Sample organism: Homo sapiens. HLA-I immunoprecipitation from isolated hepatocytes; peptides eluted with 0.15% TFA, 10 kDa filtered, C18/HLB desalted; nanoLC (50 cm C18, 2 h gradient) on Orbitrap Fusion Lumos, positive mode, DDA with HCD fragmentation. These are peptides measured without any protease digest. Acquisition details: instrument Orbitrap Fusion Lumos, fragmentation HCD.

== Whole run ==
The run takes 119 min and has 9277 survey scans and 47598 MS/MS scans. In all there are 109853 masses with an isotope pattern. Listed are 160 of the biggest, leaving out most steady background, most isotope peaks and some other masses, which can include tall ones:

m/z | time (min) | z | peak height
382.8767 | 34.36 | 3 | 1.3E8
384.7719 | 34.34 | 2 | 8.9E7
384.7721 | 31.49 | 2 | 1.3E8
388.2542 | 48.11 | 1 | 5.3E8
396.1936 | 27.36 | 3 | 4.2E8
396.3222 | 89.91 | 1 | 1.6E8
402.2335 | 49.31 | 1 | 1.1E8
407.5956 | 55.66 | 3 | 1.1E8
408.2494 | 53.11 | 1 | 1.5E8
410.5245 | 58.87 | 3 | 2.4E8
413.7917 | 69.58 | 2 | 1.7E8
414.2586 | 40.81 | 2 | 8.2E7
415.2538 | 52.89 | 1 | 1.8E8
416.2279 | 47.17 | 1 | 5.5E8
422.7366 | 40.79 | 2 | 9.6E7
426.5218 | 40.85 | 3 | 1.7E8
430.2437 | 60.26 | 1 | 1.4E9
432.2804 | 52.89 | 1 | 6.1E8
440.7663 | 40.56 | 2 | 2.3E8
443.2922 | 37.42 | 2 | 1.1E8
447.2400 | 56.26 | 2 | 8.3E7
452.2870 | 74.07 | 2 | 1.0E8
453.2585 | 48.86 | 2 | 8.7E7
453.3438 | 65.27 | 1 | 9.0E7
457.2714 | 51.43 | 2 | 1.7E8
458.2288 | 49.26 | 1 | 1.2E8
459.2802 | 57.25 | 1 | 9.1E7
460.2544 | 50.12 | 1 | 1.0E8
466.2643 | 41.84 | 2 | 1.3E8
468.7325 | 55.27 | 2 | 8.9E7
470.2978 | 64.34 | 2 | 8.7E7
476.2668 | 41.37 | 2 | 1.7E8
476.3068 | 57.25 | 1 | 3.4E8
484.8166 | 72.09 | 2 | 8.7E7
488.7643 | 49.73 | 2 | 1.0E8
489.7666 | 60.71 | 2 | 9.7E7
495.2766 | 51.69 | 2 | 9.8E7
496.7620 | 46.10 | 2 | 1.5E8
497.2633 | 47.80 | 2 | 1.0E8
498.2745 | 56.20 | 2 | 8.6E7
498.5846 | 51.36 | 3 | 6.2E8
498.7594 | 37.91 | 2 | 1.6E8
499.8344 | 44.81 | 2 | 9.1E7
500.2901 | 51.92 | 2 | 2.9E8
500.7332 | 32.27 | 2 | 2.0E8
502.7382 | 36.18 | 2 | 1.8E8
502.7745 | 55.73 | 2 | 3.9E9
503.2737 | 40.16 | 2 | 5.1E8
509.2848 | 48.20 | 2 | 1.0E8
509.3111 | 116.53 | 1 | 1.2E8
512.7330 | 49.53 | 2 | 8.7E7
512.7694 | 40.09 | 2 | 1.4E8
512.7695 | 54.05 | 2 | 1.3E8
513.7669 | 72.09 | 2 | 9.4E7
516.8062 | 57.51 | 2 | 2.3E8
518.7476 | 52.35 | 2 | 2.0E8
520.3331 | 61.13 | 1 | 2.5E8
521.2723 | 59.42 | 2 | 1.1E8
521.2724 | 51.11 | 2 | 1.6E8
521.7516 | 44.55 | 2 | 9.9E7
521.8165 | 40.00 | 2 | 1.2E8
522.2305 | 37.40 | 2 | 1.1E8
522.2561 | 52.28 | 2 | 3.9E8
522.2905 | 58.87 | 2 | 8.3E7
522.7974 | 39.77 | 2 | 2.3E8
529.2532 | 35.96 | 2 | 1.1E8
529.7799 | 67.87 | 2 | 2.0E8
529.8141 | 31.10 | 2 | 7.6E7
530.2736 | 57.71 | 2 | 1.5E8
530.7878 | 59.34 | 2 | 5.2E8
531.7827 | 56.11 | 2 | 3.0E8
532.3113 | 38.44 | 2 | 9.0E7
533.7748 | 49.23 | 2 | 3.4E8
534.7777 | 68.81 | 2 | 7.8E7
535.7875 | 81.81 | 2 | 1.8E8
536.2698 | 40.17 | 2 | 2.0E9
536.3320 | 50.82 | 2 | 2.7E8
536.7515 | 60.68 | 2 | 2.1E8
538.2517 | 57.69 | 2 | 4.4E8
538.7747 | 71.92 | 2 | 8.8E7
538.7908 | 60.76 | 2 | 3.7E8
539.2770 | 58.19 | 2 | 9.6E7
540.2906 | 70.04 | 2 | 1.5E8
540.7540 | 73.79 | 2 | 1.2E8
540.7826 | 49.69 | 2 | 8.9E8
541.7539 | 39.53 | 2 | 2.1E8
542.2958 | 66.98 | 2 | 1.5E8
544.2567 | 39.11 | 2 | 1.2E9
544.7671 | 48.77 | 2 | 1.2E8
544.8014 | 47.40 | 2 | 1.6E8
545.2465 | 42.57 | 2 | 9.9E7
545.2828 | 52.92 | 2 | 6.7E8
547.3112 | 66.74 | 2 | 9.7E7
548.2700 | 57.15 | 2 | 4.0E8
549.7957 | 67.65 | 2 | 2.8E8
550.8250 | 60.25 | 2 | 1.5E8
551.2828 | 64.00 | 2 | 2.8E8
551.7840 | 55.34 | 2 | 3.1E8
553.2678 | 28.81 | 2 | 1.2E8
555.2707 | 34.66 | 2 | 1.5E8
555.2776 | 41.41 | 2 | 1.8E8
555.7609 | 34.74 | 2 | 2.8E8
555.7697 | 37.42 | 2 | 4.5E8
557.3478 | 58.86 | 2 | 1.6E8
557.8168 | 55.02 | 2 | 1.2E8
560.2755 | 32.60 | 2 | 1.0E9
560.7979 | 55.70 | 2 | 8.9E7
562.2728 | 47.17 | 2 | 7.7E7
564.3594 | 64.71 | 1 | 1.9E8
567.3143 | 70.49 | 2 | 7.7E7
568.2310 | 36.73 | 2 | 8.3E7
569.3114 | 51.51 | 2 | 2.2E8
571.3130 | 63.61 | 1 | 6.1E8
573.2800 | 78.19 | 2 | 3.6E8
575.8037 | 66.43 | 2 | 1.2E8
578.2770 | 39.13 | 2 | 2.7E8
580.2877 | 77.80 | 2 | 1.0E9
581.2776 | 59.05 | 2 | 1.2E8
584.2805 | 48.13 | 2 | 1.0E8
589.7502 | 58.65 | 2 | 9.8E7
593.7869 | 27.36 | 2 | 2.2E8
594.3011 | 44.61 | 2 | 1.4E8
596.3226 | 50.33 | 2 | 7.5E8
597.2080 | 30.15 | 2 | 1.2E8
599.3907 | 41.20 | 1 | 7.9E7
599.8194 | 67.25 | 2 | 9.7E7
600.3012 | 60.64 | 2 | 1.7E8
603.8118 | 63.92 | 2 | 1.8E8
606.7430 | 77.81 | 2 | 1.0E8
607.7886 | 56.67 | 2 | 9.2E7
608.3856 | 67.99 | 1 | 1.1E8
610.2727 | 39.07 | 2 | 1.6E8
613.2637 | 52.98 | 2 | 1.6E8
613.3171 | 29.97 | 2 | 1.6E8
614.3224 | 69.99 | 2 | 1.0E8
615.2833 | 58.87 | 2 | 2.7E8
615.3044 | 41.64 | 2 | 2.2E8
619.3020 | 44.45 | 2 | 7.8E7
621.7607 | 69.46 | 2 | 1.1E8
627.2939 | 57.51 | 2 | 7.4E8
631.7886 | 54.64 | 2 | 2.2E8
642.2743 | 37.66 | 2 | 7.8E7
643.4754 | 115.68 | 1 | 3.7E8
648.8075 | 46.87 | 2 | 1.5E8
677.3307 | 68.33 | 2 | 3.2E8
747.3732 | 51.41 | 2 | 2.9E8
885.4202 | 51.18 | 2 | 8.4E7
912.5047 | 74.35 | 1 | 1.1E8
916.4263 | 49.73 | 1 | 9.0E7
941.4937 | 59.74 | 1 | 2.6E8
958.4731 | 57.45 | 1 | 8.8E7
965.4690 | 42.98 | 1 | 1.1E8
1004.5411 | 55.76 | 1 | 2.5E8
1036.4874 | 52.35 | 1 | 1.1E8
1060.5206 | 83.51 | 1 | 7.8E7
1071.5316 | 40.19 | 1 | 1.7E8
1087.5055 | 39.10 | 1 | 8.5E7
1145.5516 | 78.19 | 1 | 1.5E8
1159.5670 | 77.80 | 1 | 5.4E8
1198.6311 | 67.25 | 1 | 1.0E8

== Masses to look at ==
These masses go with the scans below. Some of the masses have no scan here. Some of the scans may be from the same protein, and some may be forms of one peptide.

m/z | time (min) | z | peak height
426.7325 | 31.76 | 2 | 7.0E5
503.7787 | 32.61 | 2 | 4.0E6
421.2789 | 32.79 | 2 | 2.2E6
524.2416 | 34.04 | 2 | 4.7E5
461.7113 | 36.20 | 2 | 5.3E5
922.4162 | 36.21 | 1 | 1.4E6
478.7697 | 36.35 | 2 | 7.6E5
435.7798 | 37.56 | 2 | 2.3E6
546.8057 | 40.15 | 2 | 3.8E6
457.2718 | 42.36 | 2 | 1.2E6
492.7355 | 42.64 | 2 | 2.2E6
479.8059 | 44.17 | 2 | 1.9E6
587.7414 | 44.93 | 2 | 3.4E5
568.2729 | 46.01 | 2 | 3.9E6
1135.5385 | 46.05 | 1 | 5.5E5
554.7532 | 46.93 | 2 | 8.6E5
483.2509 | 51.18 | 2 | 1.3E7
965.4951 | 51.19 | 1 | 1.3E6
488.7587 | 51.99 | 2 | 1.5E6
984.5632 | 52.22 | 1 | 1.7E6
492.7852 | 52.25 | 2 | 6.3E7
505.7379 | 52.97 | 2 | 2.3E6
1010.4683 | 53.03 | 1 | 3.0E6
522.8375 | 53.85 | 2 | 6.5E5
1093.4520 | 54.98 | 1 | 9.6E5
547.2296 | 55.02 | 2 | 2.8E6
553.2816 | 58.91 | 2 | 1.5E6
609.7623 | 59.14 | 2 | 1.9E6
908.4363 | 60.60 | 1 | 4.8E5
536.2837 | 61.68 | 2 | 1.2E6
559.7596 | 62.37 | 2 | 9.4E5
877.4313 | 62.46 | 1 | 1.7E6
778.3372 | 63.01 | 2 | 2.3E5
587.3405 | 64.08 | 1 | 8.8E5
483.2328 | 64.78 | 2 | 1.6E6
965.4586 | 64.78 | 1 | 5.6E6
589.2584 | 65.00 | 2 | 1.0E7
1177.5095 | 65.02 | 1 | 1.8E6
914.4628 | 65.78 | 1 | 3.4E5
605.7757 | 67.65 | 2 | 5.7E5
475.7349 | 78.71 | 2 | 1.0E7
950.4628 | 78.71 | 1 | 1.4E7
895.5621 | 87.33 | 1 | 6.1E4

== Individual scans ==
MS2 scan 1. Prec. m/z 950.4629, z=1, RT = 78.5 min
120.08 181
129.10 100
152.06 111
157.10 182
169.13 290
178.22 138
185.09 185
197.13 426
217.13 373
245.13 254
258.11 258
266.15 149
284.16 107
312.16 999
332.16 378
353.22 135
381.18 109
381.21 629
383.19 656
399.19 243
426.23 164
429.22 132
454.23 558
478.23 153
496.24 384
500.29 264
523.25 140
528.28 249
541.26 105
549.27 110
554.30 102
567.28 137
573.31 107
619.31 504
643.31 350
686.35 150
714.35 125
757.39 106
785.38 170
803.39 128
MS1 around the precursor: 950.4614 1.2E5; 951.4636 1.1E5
Likeliest peptide: FPSPVDAAF
Est. probability: 0.99
Protein: Hemopexin (HPX, P02790)
Assignments: 120.08 [imm F], 217.13 [a2], 245.13 [b2], 258.11 [internal DAA], 266.15 [internal SPV-H2O], 284.16 [internal SPV], 312.16 [internal PVD], 332.16 [b3], 381.21 [internal PSPV], 383.19 [internal PVDA], 399.19 [internal SPVD], 429.22 [b4], 454.23 [internal PVDAA], 496.24 [internal PSPVD], 500.29 [a5], 528.28 [b5], 567.28 [internal PSPVDA], 619.31 [y6], 643.31 [b6], 686.35 [a7], 714.35 [b7], 757.39 [a8], 785.38 [b8], 803.39 [y8]

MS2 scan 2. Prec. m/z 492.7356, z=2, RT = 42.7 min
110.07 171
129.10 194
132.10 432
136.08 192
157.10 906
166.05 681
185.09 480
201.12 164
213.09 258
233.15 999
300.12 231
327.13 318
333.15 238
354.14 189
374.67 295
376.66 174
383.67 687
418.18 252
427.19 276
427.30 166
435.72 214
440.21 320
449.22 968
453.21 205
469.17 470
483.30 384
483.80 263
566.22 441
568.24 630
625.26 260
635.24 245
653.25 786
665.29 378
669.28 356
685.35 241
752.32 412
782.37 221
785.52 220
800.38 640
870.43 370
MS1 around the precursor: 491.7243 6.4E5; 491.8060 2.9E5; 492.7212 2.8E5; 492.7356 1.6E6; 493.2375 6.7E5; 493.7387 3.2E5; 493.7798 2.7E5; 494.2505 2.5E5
Likeliest peptide: SPDSEHVTL
Est. probability: 0.99
Protein: A-kinase anchor protein 9 (AKAP9, Q99996)
Assignments: 110.07 [imm H], 132.10 [y1], 157.10 [a2], 185.09 [b2], 201.12 [internal VT], 213.09 [internal PD], 233.15 [y2], 300.12 [b3], 327.13 [b6^2], 354.14 [internal SEH], 376.66 [b7^2], 418.18 [b8-H2O^2], 427.19 [b8^2], 440.21 [y8-H2O^2], 449.22 [y8^2], 453.21 [internal SEHV], 469.17 [internal DSEH], 566.22 [internal PDSEH], 625.26 [a6], 635.24 [b6-H2O], 653.25 [b6], 665.29 [internal PDSEHV], 685.35 [y6], 752.32 [b7], 782.37 [y7-H2O], 800.38 [y7]

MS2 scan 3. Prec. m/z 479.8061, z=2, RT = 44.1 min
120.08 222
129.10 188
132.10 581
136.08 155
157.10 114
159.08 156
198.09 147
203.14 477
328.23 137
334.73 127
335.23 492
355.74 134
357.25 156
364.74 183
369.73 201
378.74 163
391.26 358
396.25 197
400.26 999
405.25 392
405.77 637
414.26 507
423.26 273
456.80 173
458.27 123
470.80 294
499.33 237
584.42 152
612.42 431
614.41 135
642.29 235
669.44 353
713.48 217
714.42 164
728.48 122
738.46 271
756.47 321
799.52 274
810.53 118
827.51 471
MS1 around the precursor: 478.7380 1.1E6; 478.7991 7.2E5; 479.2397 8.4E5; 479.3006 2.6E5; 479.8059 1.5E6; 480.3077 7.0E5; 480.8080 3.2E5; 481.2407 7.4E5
Likeliest peptide: TRKLLGSAL
Est. probability: 0.99
Protein: NADPH oxidase 2 (CYBB, P04839)
Assignments: 132.10 [y1], 159.08 [internal SA], 203.14 [y2], 369.73 [b7-H2O^2], 378.74 [b7^2], 405.25 [b8-H2O^2], 414.26 [b8^2], 470.80 [precursor-H2O^2], 499.33 [b4], 584.42 [a5], 612.42 [b5], 669.44 [b6], 728.48 [a7], 738.46 [b7-H2O], 756.47 [b7], 799.52 [a8], 827.51 [b8]

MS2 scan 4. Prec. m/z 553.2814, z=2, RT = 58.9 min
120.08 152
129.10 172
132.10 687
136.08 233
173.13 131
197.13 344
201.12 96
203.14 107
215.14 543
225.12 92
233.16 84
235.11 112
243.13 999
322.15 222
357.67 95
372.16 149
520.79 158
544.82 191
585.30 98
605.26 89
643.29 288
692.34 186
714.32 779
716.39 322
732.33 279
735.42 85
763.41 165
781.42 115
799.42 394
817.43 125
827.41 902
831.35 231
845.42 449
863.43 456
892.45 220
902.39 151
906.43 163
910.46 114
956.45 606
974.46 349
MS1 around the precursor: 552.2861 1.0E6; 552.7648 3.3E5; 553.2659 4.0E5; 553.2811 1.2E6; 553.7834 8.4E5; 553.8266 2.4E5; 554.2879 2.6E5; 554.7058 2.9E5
Likeliest peptide: ELM(ox)DRALEL
Est. probability: 0.99
Protein: Tumor necrosis factor alpha-induced protein 2 (TNFAIP2, Q03169)
Assignments: 132.10 [y1], 215.14 [a2], 225.12 [b2-H2O], 243.13 [b2], 322.15 [b5-H2O^2], 357.67 [b6-H2O^2], 372.16 [b3-H2O], 643.29 [b5-H2O], 714.32 [b6-H2O], 716.39 [y6], 732.33 [b6], 781.42 [b7-CH4SO], 817.43 [a7], 827.41 [b7-H2O], 845.42 [b7], 863.43 [y7], 910.46 [b8-CH4SO], 956.45 [b8-H2O], 974.46 [b8]

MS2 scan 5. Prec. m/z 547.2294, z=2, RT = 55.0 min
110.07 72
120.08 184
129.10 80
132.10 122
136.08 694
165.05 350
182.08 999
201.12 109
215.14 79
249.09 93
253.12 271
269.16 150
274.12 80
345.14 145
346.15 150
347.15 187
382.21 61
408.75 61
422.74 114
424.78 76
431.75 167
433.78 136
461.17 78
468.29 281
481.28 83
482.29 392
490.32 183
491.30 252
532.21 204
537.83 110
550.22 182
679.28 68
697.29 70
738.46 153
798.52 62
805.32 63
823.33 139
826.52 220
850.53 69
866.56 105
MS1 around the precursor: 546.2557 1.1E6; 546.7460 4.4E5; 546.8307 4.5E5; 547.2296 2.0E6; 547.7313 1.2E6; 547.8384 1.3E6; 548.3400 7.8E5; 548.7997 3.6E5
Likeliest peptide: M(ox)TETAFGSAY
Est. probability: 0.99
Protein: Myosin-10 (MYH10, P35580)
Assignments: 120.08 [imm F], 136.08 [imm Y], 182.08 [y1], 249.09 [b2], 253.12 [y2], 461.17 [b4-H2O], 532.21 [b5-H2O], 550.22 [b5], 679.28 [b6-H2O], 697.29 [b6], 823.33 [b8-H2O]

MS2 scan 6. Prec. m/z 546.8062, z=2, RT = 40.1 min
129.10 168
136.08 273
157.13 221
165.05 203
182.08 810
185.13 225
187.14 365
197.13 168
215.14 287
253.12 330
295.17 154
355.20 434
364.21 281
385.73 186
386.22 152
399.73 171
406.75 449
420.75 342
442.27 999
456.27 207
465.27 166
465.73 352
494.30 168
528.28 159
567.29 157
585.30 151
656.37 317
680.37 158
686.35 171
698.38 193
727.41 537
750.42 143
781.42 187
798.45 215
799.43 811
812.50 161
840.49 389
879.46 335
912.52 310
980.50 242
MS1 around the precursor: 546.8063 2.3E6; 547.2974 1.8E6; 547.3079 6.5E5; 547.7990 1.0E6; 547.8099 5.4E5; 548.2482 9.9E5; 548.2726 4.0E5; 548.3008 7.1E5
Likeliest peptide: RLEEKALAY
Est. probability: 0.99
Protein: Myosin-10 (MYH10, P35580)
Assignments: 136.08 [imm Y], 182.08 [y1], 253.12 [y2], 355.20 [b6-H2O^2], 364.21 [b6^2], 420.75 [b7^2], 456.27 [b8^2], 528.28 [b4], 656.37 [b5], 727.41 [b6], 812.50 [a7], 840.49 [b7]

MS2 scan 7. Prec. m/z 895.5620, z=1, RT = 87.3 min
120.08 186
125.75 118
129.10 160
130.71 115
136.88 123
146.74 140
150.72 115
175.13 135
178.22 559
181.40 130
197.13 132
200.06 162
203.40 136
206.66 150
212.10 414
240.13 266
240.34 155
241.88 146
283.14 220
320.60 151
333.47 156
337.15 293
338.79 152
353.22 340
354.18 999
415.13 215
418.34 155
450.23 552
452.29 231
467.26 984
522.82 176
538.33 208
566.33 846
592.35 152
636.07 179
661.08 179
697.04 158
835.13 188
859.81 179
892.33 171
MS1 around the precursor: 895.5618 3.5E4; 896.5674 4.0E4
Likeliest peptide: NPAALVVVL
Est. probability: 0.99
Protein: C-type mannose receptor 2 (MRC2, Q9UBG0)
Assignments: 212.10 [b2], 240.13 [internal PAA], 283.14 [b3], 337.15 [b4-NH3], 353.22 [internal PAAL], 354.18 [b4], 450.23 [b5-NH3], 452.29 [internal PAALV], 467.26 [b5], 566.33 [b6]

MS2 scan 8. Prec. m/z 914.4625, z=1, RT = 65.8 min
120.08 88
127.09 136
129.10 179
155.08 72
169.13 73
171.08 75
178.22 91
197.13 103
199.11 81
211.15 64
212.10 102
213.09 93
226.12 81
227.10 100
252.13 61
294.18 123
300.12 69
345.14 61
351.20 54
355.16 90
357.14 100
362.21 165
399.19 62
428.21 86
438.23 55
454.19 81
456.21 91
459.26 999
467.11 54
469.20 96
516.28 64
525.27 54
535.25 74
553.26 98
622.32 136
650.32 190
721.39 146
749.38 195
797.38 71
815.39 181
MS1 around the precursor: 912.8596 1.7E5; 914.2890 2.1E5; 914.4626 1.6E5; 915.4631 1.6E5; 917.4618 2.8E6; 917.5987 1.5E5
Likeliest peptide: VPDSGPPVF
Est. probability: 0.99
Protein: Pleckstrin homology domain-containing family O member 2 (PLEKHO2, Q8TD55)
Assignments: 120.08 [imm F], 127.09 [internal GP-CO], 155.08 [internal GP], 169.13 [a2], 197.13 [b2], 213.09 [internal PD], 252.13 [internal GPP], 294.18 [internal PPV], 300.12 [internal PDS], 351.20 [internal GPPV], 357.14 [internal PDSG], 362.21 [y3], 399.19 [b4], 428.21 [a5], 454.19 [internal PDSGP], 456.21 [b5], 459.26 [y4], 516.28 [y5], 525.27 [a6], 535.25 [b6-H2O], 553.26 [b6], 622.32 [a7], 650.32 [b7], 721.39 [a8], 749.38 [b8], 797.38 [y8-H2O], 815.39 [y8]

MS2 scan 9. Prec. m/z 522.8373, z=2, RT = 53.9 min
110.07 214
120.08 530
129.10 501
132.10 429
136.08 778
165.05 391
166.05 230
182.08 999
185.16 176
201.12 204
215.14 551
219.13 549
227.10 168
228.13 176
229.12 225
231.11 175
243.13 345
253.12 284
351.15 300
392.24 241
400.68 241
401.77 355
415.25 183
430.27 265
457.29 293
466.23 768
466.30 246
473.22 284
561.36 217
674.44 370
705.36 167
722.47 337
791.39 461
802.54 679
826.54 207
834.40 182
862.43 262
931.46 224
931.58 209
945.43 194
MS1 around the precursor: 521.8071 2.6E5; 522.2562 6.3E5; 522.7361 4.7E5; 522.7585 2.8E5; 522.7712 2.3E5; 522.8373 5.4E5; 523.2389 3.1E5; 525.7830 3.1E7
Likeliest peptide: LEKLKTISL
Est. probability: 0.99
Protein: Plectin (PLEC, Q15149)
Assignments: 132.10 [y1], 201.12 [y2-H2O], 215.14 [a2], 219.13 [y2], 243.13 [b2], 401.77 [y7^2], 430.27 [internal KTIS], 457.29 [b8^2], 466.30 [y8^2], 561.36 [y5], 674.44 [y6], 802.54 [y7], 826.54 [b7], 931.58 [y8]

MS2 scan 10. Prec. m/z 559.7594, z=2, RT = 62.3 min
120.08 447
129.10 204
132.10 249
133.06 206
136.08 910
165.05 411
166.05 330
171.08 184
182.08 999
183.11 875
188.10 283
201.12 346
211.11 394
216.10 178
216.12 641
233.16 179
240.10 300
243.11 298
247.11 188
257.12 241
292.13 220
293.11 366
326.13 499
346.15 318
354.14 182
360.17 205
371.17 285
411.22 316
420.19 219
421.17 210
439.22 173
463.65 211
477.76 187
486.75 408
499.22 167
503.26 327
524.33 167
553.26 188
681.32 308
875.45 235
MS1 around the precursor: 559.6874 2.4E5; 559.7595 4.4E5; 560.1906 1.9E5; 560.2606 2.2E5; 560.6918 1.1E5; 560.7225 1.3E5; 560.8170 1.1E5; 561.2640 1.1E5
Likeliest peptide: (pyro)-QVDLNQQQY
Est. probability: 0.99
Protein: Importin subunit alpha-5 (KPNA1, P52294)
Assignments: 136.08 [imm Y], 182.08 [y1], 183.11 [a2], 211.11 [b2], 292.13 [y2-H2O], 293.11 [y2-NH3], 326.13 [b3], 371.17 [internal NQQ], 411.22 [a4], 420.19 [y3-H2O], 421.17 [y3-NH3], 439.22 [b4], 499.22 [internal NQQQ], 553.26 [b5], 681.32 [b6]

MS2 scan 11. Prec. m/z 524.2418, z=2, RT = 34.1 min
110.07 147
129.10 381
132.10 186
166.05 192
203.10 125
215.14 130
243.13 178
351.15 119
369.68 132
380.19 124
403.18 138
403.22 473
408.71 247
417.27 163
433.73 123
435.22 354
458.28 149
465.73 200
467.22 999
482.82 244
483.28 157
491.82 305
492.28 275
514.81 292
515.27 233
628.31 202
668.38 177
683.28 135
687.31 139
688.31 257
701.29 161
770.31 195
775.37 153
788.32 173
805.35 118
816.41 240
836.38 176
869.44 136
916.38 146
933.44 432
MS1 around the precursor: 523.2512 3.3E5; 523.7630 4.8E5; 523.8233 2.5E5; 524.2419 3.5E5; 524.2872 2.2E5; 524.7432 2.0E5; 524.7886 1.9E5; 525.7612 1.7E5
Likeliest peptide: SPYHSESQL
Est. probability: 0.75
Alternative assignments: something else, probability 0.25
Protein: Coiled-coil domain-containing protein 85C (CCDC85C, A6NKD9), if the peptide is right
Assignments: 110.07 [imm H], 132.10 [y1], 243.13 [y2-NH3], 351.15 [b6^2], 683.28 [b6-H2O], 701.29 [b6], 770.31 [b7-H2O], 788.32 [b7], 916.38 [b8]

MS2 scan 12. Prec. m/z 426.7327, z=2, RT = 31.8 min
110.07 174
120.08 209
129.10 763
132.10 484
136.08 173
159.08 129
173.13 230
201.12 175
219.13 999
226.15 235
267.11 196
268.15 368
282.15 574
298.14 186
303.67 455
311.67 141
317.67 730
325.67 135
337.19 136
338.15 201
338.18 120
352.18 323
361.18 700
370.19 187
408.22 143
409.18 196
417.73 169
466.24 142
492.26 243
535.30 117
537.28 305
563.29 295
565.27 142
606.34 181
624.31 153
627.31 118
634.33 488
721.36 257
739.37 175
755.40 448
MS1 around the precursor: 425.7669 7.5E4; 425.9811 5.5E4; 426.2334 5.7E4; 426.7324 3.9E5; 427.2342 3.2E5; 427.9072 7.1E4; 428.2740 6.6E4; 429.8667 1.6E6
Likeliest peptide: PKEHAASL
Est. probability: 0.99
Protein: COMM domain-containing protein 4 (COMMD4, Q9H0A8)
Assignments: 110.07 [imm H], 132.10 [y1], 159.08 [internal AS], 201.12 [y2-H2O], 219.13 [y2], 226.15 [b2], 267.11 [internal EH], 282.15 [b5^2], 317.67 [b6^2], 337.19 [b3-H2O], 338.15 [internal EHA], 352.18 [b7-H2O^2], 361.18 [b7^2], 409.18 [internal EHAA], 417.73 [precursor-H2O^2], 466.24 [internal KEHA], 492.26 [b4], 535.30 [a5], 563.29 [b5], 606.34 [a6], 627.31 [y6], 634.33 [b6], 721.36 [b7], 755.40 [y7]

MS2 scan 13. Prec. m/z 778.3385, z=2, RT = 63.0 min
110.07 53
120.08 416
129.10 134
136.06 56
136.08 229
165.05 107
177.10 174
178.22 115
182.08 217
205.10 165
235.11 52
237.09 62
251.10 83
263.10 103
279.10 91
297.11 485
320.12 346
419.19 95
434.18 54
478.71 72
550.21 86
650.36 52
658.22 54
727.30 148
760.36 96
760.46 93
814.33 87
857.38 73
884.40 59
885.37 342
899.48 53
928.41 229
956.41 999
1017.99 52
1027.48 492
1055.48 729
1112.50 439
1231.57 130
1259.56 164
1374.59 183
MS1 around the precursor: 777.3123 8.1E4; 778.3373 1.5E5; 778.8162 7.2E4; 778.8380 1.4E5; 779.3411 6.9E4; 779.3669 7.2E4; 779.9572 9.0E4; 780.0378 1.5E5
Likeliest peptide: (pyro)-QSERQDSAAVGFDY
Est. probability: 0.99
Protein: Src substrate cortactin (CTTN, Q14247)
Assignments: 120.08 [imm F], 136.08 [imm Y], 177.10 [internal GF-CO], 182.08 [y1], 205.10 [internal GF], 235.11 [internal FD-CO], 263.10 [internal FD], 279.10 [y2-H2O], 297.11 [y2], 320.12 [internal GFD], 419.19 [internal VGFD], 434.18 [b8-H2O^2], 478.71 [b9^2], 727.30 [b6], 814.33 [b7], 857.38 [a8], 885.37 [b8], 928.41 [a9], 956.41 [b9], 1027.48 [a10], 1055.48 [b10], 1112.50 [b11], 1231.57 [a12], 1259.56 [b12], 1374.59 [b13]

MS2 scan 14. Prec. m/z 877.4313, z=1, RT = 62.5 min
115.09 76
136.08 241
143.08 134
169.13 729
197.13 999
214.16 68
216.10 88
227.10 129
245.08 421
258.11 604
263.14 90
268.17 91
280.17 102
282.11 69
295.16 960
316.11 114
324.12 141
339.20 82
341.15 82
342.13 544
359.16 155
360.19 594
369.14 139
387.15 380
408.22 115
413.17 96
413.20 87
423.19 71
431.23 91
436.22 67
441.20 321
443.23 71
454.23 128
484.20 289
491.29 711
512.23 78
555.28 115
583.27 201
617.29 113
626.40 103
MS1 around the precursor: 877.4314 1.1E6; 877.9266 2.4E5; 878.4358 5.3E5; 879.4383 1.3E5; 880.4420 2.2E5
Likeliest peptide: AADEPVYI
Est. probability: 0.99
Protein: Heterogeneous nuclear ribonucleoprotein L-like (HNRNPLL, Q8WVV9)
Assignments: 115.09 [a2], 136.08 [imm Y], 143.08 [b2], 258.11 [b3], 295.16 [y2], 316.11 [internal ADE], 324.12 [internal DEP-H2O], 342.13 [internal DEP], 359.16 [a4], 360.19 [internal PVY], 369.14 [b4-H2O], 387.15 [b4], 413.17 [internal ADEP], 441.20 [internal DEPV], 484.20 [b5], 491.29 [y4], 555.28 [a6], 583.27 [b6]

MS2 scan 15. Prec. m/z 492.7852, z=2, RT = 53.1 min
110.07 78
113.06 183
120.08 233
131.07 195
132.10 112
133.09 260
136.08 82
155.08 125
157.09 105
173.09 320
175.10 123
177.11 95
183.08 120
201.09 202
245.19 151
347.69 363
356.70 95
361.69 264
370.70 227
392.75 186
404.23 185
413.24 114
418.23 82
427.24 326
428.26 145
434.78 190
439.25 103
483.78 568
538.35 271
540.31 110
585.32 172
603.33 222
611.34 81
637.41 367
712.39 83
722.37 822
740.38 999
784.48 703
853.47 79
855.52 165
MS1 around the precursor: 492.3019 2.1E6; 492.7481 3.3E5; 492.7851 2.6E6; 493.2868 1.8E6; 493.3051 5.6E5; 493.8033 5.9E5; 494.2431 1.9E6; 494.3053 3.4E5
Likeliest peptide: EAFVRHIL
Est. probability: 0.99
Protein: Myosin light polypeptide 6 (MYL6, P60660)
Assignments: 110.07 [imm H], 120.08 [imm F], 132.10 [y1], 173.09 [a2], 183.08 [b2-H2O], 201.09 [b2], 245.19 [y2], 361.69 [b6-H2O^2], 370.70 [b6^2], 392.75 [y6^2], 418.23 [b7-H2O^2], 427.24 [b7^2], 428.26 [y7^2], 483.78 [precursor-H2O^2], 538.35 [y4], 540.31 [internal FVRH], 585.32 [b5-H2O], 603.33 [b5], 637.41 [y5], 712.39 [a6], 722.37 [b6-H2O], 740.38 [b6], 784.48 [y6], 853.47 [b7], 855.52 [y7]

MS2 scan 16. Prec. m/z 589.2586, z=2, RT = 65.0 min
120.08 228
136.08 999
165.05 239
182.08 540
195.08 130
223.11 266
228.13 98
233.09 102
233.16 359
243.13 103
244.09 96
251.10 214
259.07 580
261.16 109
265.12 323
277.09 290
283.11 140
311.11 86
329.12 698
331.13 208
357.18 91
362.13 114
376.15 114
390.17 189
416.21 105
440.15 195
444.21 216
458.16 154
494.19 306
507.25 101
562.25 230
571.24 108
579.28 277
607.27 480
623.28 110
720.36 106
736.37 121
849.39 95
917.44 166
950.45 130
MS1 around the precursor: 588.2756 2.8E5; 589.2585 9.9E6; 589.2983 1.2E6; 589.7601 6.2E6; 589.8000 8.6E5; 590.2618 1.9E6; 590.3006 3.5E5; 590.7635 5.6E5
Likeliest peptide: YSENIIEM(ox)Y
Est. probability: 0.99
Protein: Myosin-10 (MYH10, P35580)
Assignments: 136.08 [imm Y], 182.08 [y1], 223.11 [a2], 228.13 [internal NI], 233.09 [b2-H2O], 243.13 [internal IE], 244.09 [internal EN], 251.10 [b2], 259.07 [internal EM(ox)-H2O], 265.12 [y2-CH4SO], 277.09 [internal EM(ox)], 311.11 [y2-H2O], 329.12 [y2], 331.13 [internal SEN], 357.18 [internal ENI], 362.13 [b3-H2O], 390.17 [internal IEM(ox)], 440.15 [y3-H2O], 444.21 [internal SENI], 458.16 [y3], 494.19 [b4], 507.25 [y4-CH4SO], 571.24 [y4], 579.28 [a5], 607.27 [b5], 720.36 [b6], 849.39 [b7], 950.45 [y8-CH4SO]

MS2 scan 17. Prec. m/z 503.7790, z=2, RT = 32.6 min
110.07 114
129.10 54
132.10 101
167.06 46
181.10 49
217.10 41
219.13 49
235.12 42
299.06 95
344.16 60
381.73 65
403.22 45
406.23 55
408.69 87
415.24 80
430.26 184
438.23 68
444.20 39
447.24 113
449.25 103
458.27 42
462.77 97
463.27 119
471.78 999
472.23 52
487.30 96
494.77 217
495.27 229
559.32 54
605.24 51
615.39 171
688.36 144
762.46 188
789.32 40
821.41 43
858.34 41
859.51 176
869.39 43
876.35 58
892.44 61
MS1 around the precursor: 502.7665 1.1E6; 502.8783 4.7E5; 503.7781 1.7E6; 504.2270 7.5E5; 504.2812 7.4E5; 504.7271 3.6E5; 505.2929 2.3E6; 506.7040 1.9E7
Likeliest peptide: M(ox)PFKRQAL
Est. probability: 0.99
Protein: Heterogeneous nuclear ribonucleoprotein L-like (HNRNPLL, Q8WVV9)
Assignments: 132.10 [y1], 181.10 [b2-CH4SO], 217.10 [a2], 381.73 [y6^2], 430.26 [y7^2], 438.23 [b7^2], 471.78 [precursor-CH4SO^2], 487.30 [y4], 494.77 [precursor-H2O^2], 495.27 [precursor-H2O^2 13C], 615.39 [y5], 762.46 [y6], 859.51 [y7]
Probably co-isolated: DGM(ox)ERPSSL (2+), giving 219.13 [y2], 403.22 [y4], 559.32 [y5], 605.24 [b5], 688.36 [y6], 789.32 [b7], 876.35 [b8]

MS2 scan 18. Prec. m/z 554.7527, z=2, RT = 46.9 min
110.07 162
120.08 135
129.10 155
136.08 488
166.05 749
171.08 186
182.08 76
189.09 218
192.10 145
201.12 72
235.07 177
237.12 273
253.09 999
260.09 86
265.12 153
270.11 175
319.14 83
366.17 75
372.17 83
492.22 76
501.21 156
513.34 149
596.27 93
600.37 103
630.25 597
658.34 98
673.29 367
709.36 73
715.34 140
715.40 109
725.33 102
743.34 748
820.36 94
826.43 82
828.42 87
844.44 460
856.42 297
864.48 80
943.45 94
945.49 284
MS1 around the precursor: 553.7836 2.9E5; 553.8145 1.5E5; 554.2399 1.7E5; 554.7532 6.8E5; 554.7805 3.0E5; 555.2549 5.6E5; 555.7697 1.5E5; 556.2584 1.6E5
Likeliest peptide: FSHEEILSM(ox)
Est. probability: 0.50
Alternative assignments: FSHEEIISM(ox), probability 0.50
These differ only by I and L, which have the same mass.
Protein: Myosin-10 (MYH10, P35580) (or a close relative)
Assignments under the best match: 110.07 [imm H], 120.08 [imm F], 166.05 [y1], 189.09 [y2-CH4SO], 201.12 [internal LS], 235.07 [y2-H2O], 253.09 [y2], 366.17 [y3], 372.17 [b3], 501.21 [b4], 630.25 [b5], 715.34 [a6], 725.33 [b6-H2O], 743.34 [b6], 828.42 [a7], 856.42 [b7], 943.45 [b8]

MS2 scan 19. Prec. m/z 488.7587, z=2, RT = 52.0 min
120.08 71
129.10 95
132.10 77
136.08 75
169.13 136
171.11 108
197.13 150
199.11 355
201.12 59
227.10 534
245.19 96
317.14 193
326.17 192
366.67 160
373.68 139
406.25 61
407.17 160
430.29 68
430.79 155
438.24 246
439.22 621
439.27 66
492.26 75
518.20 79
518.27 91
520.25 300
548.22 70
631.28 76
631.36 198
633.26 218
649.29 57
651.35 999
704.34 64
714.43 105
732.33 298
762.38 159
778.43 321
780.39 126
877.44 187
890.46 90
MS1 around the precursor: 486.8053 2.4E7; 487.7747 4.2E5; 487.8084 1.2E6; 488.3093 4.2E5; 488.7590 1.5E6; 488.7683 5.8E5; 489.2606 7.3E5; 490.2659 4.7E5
Likeliest peptide: VPEPDGHII
Est. probability: 0.99
Protein: Phospholipid-transporting ATPase VD (ATP10D, Q9P241)
Assignments: 132.10 [y1], 169.13 [a2], 197.13 [b2], 199.11 [internal PE-CO], 227.10 [internal PE], 245.19 [y2], 326.17 [b3], 366.67 [b7^2], 407.17 [internal PDGH], 439.22 [y8^2], 439.27 [y4], 520.25 [internal PDGHI], 633.26 [internal PEPDGH], 651.35 [y6], 704.34 [a7], 732.33 [b7], 762.38 [y7-H2O], 780.39 [y7], 877.44 [y8]

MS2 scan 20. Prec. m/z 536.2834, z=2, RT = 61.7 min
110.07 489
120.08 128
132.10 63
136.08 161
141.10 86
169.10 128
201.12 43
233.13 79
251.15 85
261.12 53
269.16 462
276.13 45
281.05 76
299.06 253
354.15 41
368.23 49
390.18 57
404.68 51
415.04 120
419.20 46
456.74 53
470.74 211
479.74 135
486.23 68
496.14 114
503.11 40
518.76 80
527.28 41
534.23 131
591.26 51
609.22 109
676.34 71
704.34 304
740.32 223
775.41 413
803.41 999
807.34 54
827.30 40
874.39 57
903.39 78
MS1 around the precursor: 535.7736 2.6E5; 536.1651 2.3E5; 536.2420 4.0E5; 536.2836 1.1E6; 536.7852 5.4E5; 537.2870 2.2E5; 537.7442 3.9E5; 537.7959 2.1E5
Likeliest peptide: RFDDGLVHL
Est. probability: 0.99
Protein: Sphingosine kinase 2 (SPHK2, Q9NRA0)
Assignments: 110.07 [imm H], 120.08 [imm F], 132.10 [y1], 251.15 [y2-H2O], 269.16 [y2], 368.23 [y3], 419.20 [b3], 470.74 [b8^2], 527.28 [precursor-H2O^2], 534.23 [b4], 591.26 [b5], 676.34 [a6], 704.34 [b6], 775.41 [a7], 803.41 [b7]

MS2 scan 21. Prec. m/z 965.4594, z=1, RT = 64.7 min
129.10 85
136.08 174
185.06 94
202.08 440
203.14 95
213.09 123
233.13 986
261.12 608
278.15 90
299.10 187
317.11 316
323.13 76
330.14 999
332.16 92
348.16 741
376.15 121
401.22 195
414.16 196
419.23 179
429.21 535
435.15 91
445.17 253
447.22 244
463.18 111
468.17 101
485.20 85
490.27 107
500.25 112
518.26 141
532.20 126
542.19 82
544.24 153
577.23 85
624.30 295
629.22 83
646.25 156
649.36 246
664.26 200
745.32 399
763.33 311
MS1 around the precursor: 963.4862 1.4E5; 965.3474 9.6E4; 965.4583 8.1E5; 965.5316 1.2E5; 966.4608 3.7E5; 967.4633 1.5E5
Likeliest peptide: NSDPYSVAL
Est. probability: 0.99
Protein: NADPH oxidase 2 (CYBB, P04839)
Assignments: 136.08 [imm Y], 202.08 [b2], 203.14 [y2], 317.11 [b3], 330.14 [internal PYS-H2O], 348.16 [internal PYS], 376.15 [internal DPY], 414.16 [b4], 447.22 [internal PYSV], 463.18 [internal SDPY], 518.26 [internal PYSVA], 577.23 [b5], 646.25 [b6-H2O], 649.36 [y6], 664.26 [b6], 745.32 [b7-H2O], 763.33 [b7]

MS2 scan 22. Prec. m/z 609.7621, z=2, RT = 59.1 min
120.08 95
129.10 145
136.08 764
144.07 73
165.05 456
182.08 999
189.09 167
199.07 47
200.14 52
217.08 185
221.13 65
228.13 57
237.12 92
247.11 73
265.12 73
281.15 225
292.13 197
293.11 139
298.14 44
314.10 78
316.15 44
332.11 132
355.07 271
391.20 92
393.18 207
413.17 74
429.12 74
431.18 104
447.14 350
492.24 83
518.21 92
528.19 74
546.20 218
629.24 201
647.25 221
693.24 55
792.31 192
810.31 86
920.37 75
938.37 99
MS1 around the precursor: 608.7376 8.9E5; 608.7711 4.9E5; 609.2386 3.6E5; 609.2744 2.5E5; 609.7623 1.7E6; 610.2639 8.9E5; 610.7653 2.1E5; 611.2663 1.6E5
Likeliest peptide: DTDDVTYQVY
Est. probability: 0.99
Protein: Aspartyl/asparaginyl beta-hydroxylase (ASPH, Q12797)
Assignments: 136.08 [imm Y], 182.08 [y1], 189.09 [a2], 199.07 [b2-H2O], 200.14 [internal QV-CO], 217.08 [b2], 228.13 [internal QV], 237.12 [internal TY-CO], 247.11 [internal TY-H2O], 265.12 [internal TY], 281.15 [y2], 292.13 [internal YQ], 298.14 [internal DVT-H2O], 314.10 [b3-H2O], 316.15 [internal DVT], 332.11 [b3], 391.20 [y3-H2O], 393.18 [internal TYQ], 429.12 [b4-H2O], 431.18 [internal TDDV], 447.14 [b4], 492.24 [internal VTYQ], 518.21 [a5], 528.19 [b5-H2O], 546.20 [b5], 629.24 [b6-H2O], 647.25 [b6], 792.31 [b7-H2O], 810.31 [b7], 920.37 [b8-H2O], 938.37 [b8]

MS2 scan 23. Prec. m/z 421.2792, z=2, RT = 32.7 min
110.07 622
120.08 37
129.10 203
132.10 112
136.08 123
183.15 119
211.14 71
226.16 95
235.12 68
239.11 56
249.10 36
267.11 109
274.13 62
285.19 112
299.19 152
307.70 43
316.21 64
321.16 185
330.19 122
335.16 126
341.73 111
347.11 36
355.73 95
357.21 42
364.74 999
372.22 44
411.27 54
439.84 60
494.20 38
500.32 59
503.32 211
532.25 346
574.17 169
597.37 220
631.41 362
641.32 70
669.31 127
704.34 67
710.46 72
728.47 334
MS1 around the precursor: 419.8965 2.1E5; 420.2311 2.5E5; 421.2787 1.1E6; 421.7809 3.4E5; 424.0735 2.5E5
Likeliest peptide: LPKGKSVL
Est. probability: 0.99
Protein: Anaphase-promoting complex subunit 1 (ANAPC1, Q9H1A4)
Assignments: 132.10 [y1], 183.15 [a2], 211.14 [b2], 226.16 [internal PK], 307.70 [y6-NH3^2], 316.21 [y6^2], 355.73 [b7^2], 364.74 [y7^2], 372.22 [internal GKSV], 411.27 [internal PKGK], 503.32 [y5], 597.37 [internal PKGKSV], 631.41 [y6], 710.46 [b7], 728.47 [y7]

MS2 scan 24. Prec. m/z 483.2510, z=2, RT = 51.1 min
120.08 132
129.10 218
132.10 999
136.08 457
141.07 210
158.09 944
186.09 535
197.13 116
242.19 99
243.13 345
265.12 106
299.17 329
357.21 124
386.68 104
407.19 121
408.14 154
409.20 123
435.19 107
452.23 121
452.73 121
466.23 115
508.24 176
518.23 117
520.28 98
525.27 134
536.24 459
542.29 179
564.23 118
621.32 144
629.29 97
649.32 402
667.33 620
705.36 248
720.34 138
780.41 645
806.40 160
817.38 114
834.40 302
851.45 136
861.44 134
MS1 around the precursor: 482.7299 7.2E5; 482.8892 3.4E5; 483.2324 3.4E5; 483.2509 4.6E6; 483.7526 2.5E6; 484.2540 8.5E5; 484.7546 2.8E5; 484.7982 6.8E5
Likeliest peptide: NAIKDYEL
Est. probability: 0.99
Protein: Plectin (PLEC, Q15149)
Assignments: 132.10 [y1], 136.08 [imm Y], 158.09 [a2], 186.09 [b2], 242.19 [internal IK], 243.13 [y2-H2O], 299.17 [b3], 357.21 [internal IKD], 407.19 [internal KDY], 408.14 [internal DYE], 520.28 [internal IKDY], 525.27 [b5-NH3], 536.24 [internal KDYE], 542.29 [b5], 649.32 [y5-H2O], 667.33 [y5], 705.36 [b6], 780.41 [y6], 817.38 [b7-NH3], 834.40 [b7], 851.45 [y7]

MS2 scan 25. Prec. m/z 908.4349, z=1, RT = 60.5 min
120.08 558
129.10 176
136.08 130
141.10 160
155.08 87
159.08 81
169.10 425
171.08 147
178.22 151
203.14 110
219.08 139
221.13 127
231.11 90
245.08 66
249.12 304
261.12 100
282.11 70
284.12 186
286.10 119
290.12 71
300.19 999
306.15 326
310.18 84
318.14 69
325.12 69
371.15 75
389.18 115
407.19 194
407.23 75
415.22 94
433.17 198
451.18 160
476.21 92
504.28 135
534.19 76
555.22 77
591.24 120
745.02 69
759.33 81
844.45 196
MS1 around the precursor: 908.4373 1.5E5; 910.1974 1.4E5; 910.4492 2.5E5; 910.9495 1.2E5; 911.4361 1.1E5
Likeliest peptide: SAFTSDPAL
Est. probability: 0.99
Protein: Anaphase-promoting complex subunit 1 (ANAPC1, Q9H1A4)
Assignments: 120.08 [imm F], 141.10 [internal PA-CO], 159.08 [b2], 169.10 [internal PA], 203.14 [y2], 221.13 [internal FT-CO], 231.11 [internal FT-H2O], 249.12 [internal FT], 284.12 [internal DPA], 300.19 [y3], 306.15 [b3], 371.15 [internal SDPA], 389.18 [b4-H2O], 407.19 [b4], 415.22 [y4], 451.18 [internal FTSD], 476.21 [b5-H2O], 591.24 [b6-H2O], 759.33 [b8-H2O]

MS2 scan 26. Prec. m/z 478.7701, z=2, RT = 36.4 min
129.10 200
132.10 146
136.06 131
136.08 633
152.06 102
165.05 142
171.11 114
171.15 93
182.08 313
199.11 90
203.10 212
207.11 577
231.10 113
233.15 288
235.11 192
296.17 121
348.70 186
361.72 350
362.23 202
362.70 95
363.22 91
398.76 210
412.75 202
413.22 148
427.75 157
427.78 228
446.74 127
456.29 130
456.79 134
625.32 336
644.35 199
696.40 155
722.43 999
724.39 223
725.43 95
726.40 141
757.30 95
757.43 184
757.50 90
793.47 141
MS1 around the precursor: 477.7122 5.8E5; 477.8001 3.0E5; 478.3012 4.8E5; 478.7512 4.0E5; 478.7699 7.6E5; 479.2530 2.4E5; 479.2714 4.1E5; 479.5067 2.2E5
Likeliest peptide: YAPRHVTL
Est. probability: 0.99
Protein: Sialoadhesin (SIGLEC1, Q9BZZ2)
Assignments: 132.10 [y1], 136.08 [imm Y], 207.11 [a2], 233.15 [y2], 235.11 [b2], 361.72 [y6^2], 362.70 [b6^2], 413.22 [b7^2], 625.32 [b5], 696.40 [a6], 722.43 [y6], 724.39 [b6], 793.47 [y7]

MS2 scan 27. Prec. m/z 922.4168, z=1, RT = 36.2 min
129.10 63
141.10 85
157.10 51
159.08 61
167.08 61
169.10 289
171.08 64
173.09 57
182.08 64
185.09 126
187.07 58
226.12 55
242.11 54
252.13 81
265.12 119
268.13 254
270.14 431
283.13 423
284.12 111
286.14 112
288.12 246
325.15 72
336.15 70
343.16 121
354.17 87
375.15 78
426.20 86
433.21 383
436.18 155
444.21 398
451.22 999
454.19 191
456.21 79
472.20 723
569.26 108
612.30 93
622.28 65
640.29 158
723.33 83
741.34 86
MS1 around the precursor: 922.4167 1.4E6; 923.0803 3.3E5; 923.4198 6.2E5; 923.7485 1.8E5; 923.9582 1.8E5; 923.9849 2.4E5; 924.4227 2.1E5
Likeliest peptide: PSTGEPATY
Est. probability: 0.99
Protein: Plectin (PLEC, Q15149)
Assignments: 141.10 [internal PA-CO], 157.10 [a2], 159.08 [internal TG], 169.10 [internal PA], 173.09 [internal AT], 182.08 [y1], 185.09 [b2], 187.07 [internal GE], 252.13 [internal PAT-H2O], 265.12 [y2-H2O], 270.14 [internal PAT], 283.13 [y2], 284.12 [internal GEP], 286.14 [b3], 288.12 [internal TGE], 325.15 [b4-H2O], 336.15 [y3-H2O], 343.16 [b4], 354.17 [y3], 375.15 [internal STGE], 433.21 [y4-H2O], 444.21 [a5], 451.22 [y4], 454.19 [b5-H2O], 472.20 [b5], 569.26 [b6], 612.30 [a7], 622.28 [b7-H2O], 640.29 [b7], 723.33 [b8-H2O], 741.34 [b8]

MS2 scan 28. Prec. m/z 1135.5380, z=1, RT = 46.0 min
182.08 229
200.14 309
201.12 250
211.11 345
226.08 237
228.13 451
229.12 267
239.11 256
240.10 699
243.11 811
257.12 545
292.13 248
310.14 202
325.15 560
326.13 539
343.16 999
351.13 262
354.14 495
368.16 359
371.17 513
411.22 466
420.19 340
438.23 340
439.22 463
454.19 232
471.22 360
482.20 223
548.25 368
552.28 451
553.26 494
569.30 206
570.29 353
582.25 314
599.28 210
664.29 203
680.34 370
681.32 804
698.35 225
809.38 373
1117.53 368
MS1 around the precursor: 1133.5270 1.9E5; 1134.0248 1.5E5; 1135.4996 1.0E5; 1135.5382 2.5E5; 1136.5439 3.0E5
Relative to scan 10, the neutral mass is about 17.03 Da heavier. Recurring here: that scan's y1. Moved by the same mass: scan 10's b2 to 228.13, b3 to 343.16, b5 to 570.29, b6 to 698.35.
Likeliest peptide: QVDLNQQQY
Est. probability: 0.99
Protein: Importin subunit alpha-5 (KPNA1, P52294)
Assignments: 182.08 [y1], 200.14 [a2], 201.12 [internal DL-CO], 228.13 [b2], 229.12 [internal DL], 243.11 [internal NQ], 257.12 [internal QQ], 292.13 [y2-H2O], 310.14 [y2], 343.16 [b3], 371.17 [internal NQQ], 420.19 [y3-H2O], 438.23 [b4-H2O], 439.22 [b4-NH3], 471.22 [internal DLNQ], 548.25 [y4-H2O], 552.28 [b5-H2O], 553.26 [b5-NH3], 570.29 [b5], 680.34 [b6-H2O], 681.32 [b6-NH3], 698.35 [b6], 809.38 [b7-NH3], 1117.53 [precursor-H2O]

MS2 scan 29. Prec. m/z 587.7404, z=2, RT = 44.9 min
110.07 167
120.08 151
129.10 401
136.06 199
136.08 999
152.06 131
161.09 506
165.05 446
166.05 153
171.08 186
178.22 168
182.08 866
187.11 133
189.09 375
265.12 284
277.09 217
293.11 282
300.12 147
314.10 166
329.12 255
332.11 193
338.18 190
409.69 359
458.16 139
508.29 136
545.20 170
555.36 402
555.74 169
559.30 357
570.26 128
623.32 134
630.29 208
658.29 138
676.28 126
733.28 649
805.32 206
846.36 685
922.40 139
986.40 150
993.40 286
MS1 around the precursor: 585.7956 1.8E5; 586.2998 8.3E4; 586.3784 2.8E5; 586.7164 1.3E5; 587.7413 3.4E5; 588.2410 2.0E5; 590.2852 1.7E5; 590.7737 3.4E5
Likeliest peptide: TSEYHDIM(ox)Y
Est. probability: 0.99
Protein: Protein O-glucosyltransferase 1 (POGLUT1, Q8NBL1)
Assignments: 110.07 [imm H], 136.08 [imm Y], 161.09 [a2], 171.08 [b2-H2O], 182.08 [y1], 189.09 [b2], 265.12 [y2-CH4SO], 293.11 [internal EY], 300.12 [b3-H2O], 329.12 [y2], 545.20 [internal EYHD], 555.74 [precursor-CH4SO^2], 630.29 [y5-CH4SO], 676.28 [y5-H2O], 733.28 [b6], 846.36 [b7], 922.40 [y7-CH4SO], 986.40 [y7], 993.40 [b8]

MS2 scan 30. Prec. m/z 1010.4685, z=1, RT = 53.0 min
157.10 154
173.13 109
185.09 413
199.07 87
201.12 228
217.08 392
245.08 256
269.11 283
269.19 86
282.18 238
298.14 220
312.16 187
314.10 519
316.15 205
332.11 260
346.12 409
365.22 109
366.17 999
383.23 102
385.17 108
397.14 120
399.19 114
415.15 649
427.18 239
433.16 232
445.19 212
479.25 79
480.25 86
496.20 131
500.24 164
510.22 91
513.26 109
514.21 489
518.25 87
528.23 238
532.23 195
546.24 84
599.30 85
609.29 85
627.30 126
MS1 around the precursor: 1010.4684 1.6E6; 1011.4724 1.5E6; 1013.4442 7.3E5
Likeliest peptide: VTDESIPSY
Est. probability: 0.99
Protein: A-kinase anchor protein 9 (AKAP9, Q99996)
Assignments: 173.13 [a2], 201.12 [b2], 269.11 [y2], 314.10 [internal DES-H2O], 316.15 [b3], 332.11 [internal DES], 346.12 [internal TDE], 366.17 [y3], 427.18 [b4-H2O], 433.16 [internal TDES], 445.19 [b4], 479.25 [y4], 514.21 [b5-H2O], 532.23 [b5], 627.30 [b6-H2O]

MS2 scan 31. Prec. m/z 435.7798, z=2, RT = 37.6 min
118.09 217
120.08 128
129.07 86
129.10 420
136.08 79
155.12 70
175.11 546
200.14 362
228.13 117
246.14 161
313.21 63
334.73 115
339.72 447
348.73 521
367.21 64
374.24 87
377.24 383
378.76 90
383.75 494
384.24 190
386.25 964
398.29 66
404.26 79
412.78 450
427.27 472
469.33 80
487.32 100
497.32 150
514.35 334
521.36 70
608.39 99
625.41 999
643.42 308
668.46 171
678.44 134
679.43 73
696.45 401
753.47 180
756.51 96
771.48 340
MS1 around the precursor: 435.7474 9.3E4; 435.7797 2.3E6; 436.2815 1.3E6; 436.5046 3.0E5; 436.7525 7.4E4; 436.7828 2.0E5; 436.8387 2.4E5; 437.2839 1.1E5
Likeliest peptide: NLRLKAGV
Est. probability: 0.99
Protein: Plectin (PLEC, Q15149)
Assignments: 118.09 [y1], 129.07 [internal AG], 175.11 [y2], 200.14 [a2], 228.13 [b2], 246.14 [y3], 313.21 [b5^2], 339.72 [b6-H2O^2], 348.73 [b6^2], 367.21 [b3-NH3], 374.24 [y4], 377.24 [b7^2], 378.76 [y7^2], 384.24 [b3], 398.29 [internal RLK], 427.27 [precursor-NH3^2], 469.33 [a4], 487.32 [y5], 497.32 [b4], 608.39 [b5-NH3], 625.41 [b5], 643.42 [y6], 668.46 [a6], 678.44 [b6-H2O], 696.45 [b6], 753.47 [b7], 756.51 [y7]

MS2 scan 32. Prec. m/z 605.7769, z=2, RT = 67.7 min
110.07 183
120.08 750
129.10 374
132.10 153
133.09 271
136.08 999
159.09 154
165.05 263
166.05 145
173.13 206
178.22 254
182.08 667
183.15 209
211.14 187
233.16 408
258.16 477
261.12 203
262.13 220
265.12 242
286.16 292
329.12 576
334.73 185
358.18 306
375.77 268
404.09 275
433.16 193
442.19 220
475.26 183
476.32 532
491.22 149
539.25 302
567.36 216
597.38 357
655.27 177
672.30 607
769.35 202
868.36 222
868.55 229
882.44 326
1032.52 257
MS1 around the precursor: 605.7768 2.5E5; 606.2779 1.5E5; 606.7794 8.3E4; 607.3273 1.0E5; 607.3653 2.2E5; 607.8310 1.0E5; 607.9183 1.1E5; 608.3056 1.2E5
Likeliest peptide: WVEQEPLM(ox)Y
Est. probability: 0.99
Protein: C-type mannose receptor 2 (MRC2, Q9UBG0)
Assignments: 136.08 [imm Y], 159.09 [imm W], 182.08 [y1], 183.15 [internal PL-CO], 211.14 [internal PL], 258.16 [a2], 261.12 [internal LM(ox)], 265.12 [y2-CH4SO], 286.16 [b2], 329.12 [y2], 358.18 [internal PLM(ox)], 475.26 [y4-CH4SO], 539.25 [y4], 655.27 [b5-NH3], 672.30 [b5], 769.35 [b6], 882.44 [b7]

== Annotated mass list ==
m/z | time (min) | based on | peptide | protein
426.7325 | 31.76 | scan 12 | PKEHAASL | COMMD4
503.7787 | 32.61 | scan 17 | M(ox)PFKRQAL | HNRNPLL
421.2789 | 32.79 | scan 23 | LPKGKSVL | ANAPC1
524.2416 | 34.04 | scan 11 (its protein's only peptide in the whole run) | SPYHSESQL (uncertain) | CCDC85C, if the peptide is right (rests on one peptide)
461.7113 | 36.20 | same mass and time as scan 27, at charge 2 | PSTGEPATY | PLEC
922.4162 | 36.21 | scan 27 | PSTGEPATY | PLEC
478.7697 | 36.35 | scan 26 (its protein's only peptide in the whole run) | YAPRHVTL | SIGLEC1 (rests on one peptide)
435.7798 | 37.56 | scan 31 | NLRLKAGV | PLEC
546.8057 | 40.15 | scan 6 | RLEEKALAY | MYH10
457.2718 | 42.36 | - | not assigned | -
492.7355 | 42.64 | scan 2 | SPDSEHVTL | AKAP9
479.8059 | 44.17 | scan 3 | TRKLLGSAL | CYBB
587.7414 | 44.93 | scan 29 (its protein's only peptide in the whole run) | TSEYHDIM(ox)Y | POGLUT1 (rests on one peptide)
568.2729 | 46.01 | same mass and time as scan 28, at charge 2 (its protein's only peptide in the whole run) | QVDLNQQQY | KPNA1 (rests on one peptide)
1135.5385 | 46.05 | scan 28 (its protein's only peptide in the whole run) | QVDLNQQQY | KPNA1 (rests on one peptide)
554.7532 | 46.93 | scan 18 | FSHEEILSM(ox) (I or L uncertain) | MYH10 (or a close relative)
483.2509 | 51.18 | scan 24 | NAIKDYEL | PLEC
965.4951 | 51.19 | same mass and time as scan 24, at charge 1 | NAIKDYEL | PLEC
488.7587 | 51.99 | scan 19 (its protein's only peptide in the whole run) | VPEPDGHII | ATP10D (rests on one peptide)
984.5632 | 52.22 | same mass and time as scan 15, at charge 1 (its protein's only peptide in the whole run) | EAFVRHIL | MYL6 (rests on one peptide)
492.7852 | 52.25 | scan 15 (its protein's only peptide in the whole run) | EAFVRHIL | MYL6 (rests on one peptide)
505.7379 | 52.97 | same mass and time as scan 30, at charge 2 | VTDESIPSY | AKAP9
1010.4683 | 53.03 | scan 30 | VTDESIPSY | AKAP9
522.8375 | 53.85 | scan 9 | LEKLKTISL | PLEC
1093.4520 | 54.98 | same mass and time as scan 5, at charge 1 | M(ox)TETAFGSAY | MYH10
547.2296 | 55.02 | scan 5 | M(ox)TETAFGSAY | MYH10
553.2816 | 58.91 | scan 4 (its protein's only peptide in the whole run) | ELM(ox)DRALEL | TNFAIP2 (rests on one peptide)
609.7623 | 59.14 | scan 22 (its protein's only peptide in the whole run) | DTDDVTYQVY | ASPH (rests on one peptide)
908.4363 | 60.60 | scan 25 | SAFTSDPAL | ANAPC1
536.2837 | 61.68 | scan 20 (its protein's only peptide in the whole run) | RFDDGLVHL | SPHK2 (rests on one peptide)
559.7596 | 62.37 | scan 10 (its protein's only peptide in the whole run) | (pyro)-QVDLNQQQY | KPNA1 (rests on one peptide)
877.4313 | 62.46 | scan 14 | AADEPVYI | HNRNPLL
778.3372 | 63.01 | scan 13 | (pyro)-QSERQDSAAVGFDY | CTTN
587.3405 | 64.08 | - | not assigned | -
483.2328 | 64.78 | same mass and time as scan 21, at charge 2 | NSDPYSVAL | CYBB
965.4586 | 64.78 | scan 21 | NSDPYSVAL | CYBB
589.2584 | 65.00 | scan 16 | YSENIIEM(ox)Y | MYH10
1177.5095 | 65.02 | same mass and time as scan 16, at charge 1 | YSENIIEM(ox)Y | MYH10
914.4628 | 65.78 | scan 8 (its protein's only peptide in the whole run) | VPDSGPPVF | PLEKHO2 (rests on one peptide)
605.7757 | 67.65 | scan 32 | WVEQEPLM(ox)Y | MRC2
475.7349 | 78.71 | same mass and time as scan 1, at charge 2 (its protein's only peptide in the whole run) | FPSPVDAAF | HPX (rests on one peptide)
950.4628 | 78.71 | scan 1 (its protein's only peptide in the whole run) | FPSPVDAAF | HPX (rests on one peptide)
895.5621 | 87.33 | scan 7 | NPAALVVVL | MRC2

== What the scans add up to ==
- Scans 2 and 30: 2 peptides of A-kinase anchor protein 9 (AKAP9, Q99996). These scans cover residues 1790-1798 and 3690-3698 of its 3907 residues.
- Scans 3 and 21: 2 peptides of NADPH oxidase 2 (CYBB, P04839). These scans cover residues 42-50 and 133-141 of its 570 residues.
- Scans 5, 6, 16 and 18: 4 peptides of Myosin-10 (MYH10, P35580). These scans cover residues 134-142, 338-346, 634-643 and 1407-1415 of its 1976 residues. 1 of the peptides could also come from a close relative.
- Scans 7 and 32: 2 peptides of C-type mannose receptor 2 (MRC2, Q9UBG0). These scans cover residues 1047-1055 and 1411-1419 of its 1479 residues.
- Scans 9, 24, 27 and 31: 4 peptides of Plectin (PLEC, Q15149). These scans cover residues 626-633, 1222-1230, 1414-1421 and 3321-3329 of its 4684 residues.
- Scans 14 and 17: 2 peptides of Heterogeneous nuclear ribonucleoprotein L-like (HNRNPLL, Q8WVV9). These scans cover residues 108-115 and 131-138 of its 542 residues.
- Scans 23 and 25: 2 peptides of Anaphase-promoting complex subunit 1 (ANAPC1, Q9H1A4). These scans cover residues 992-999 and 1739-1747 of its 1944 residues.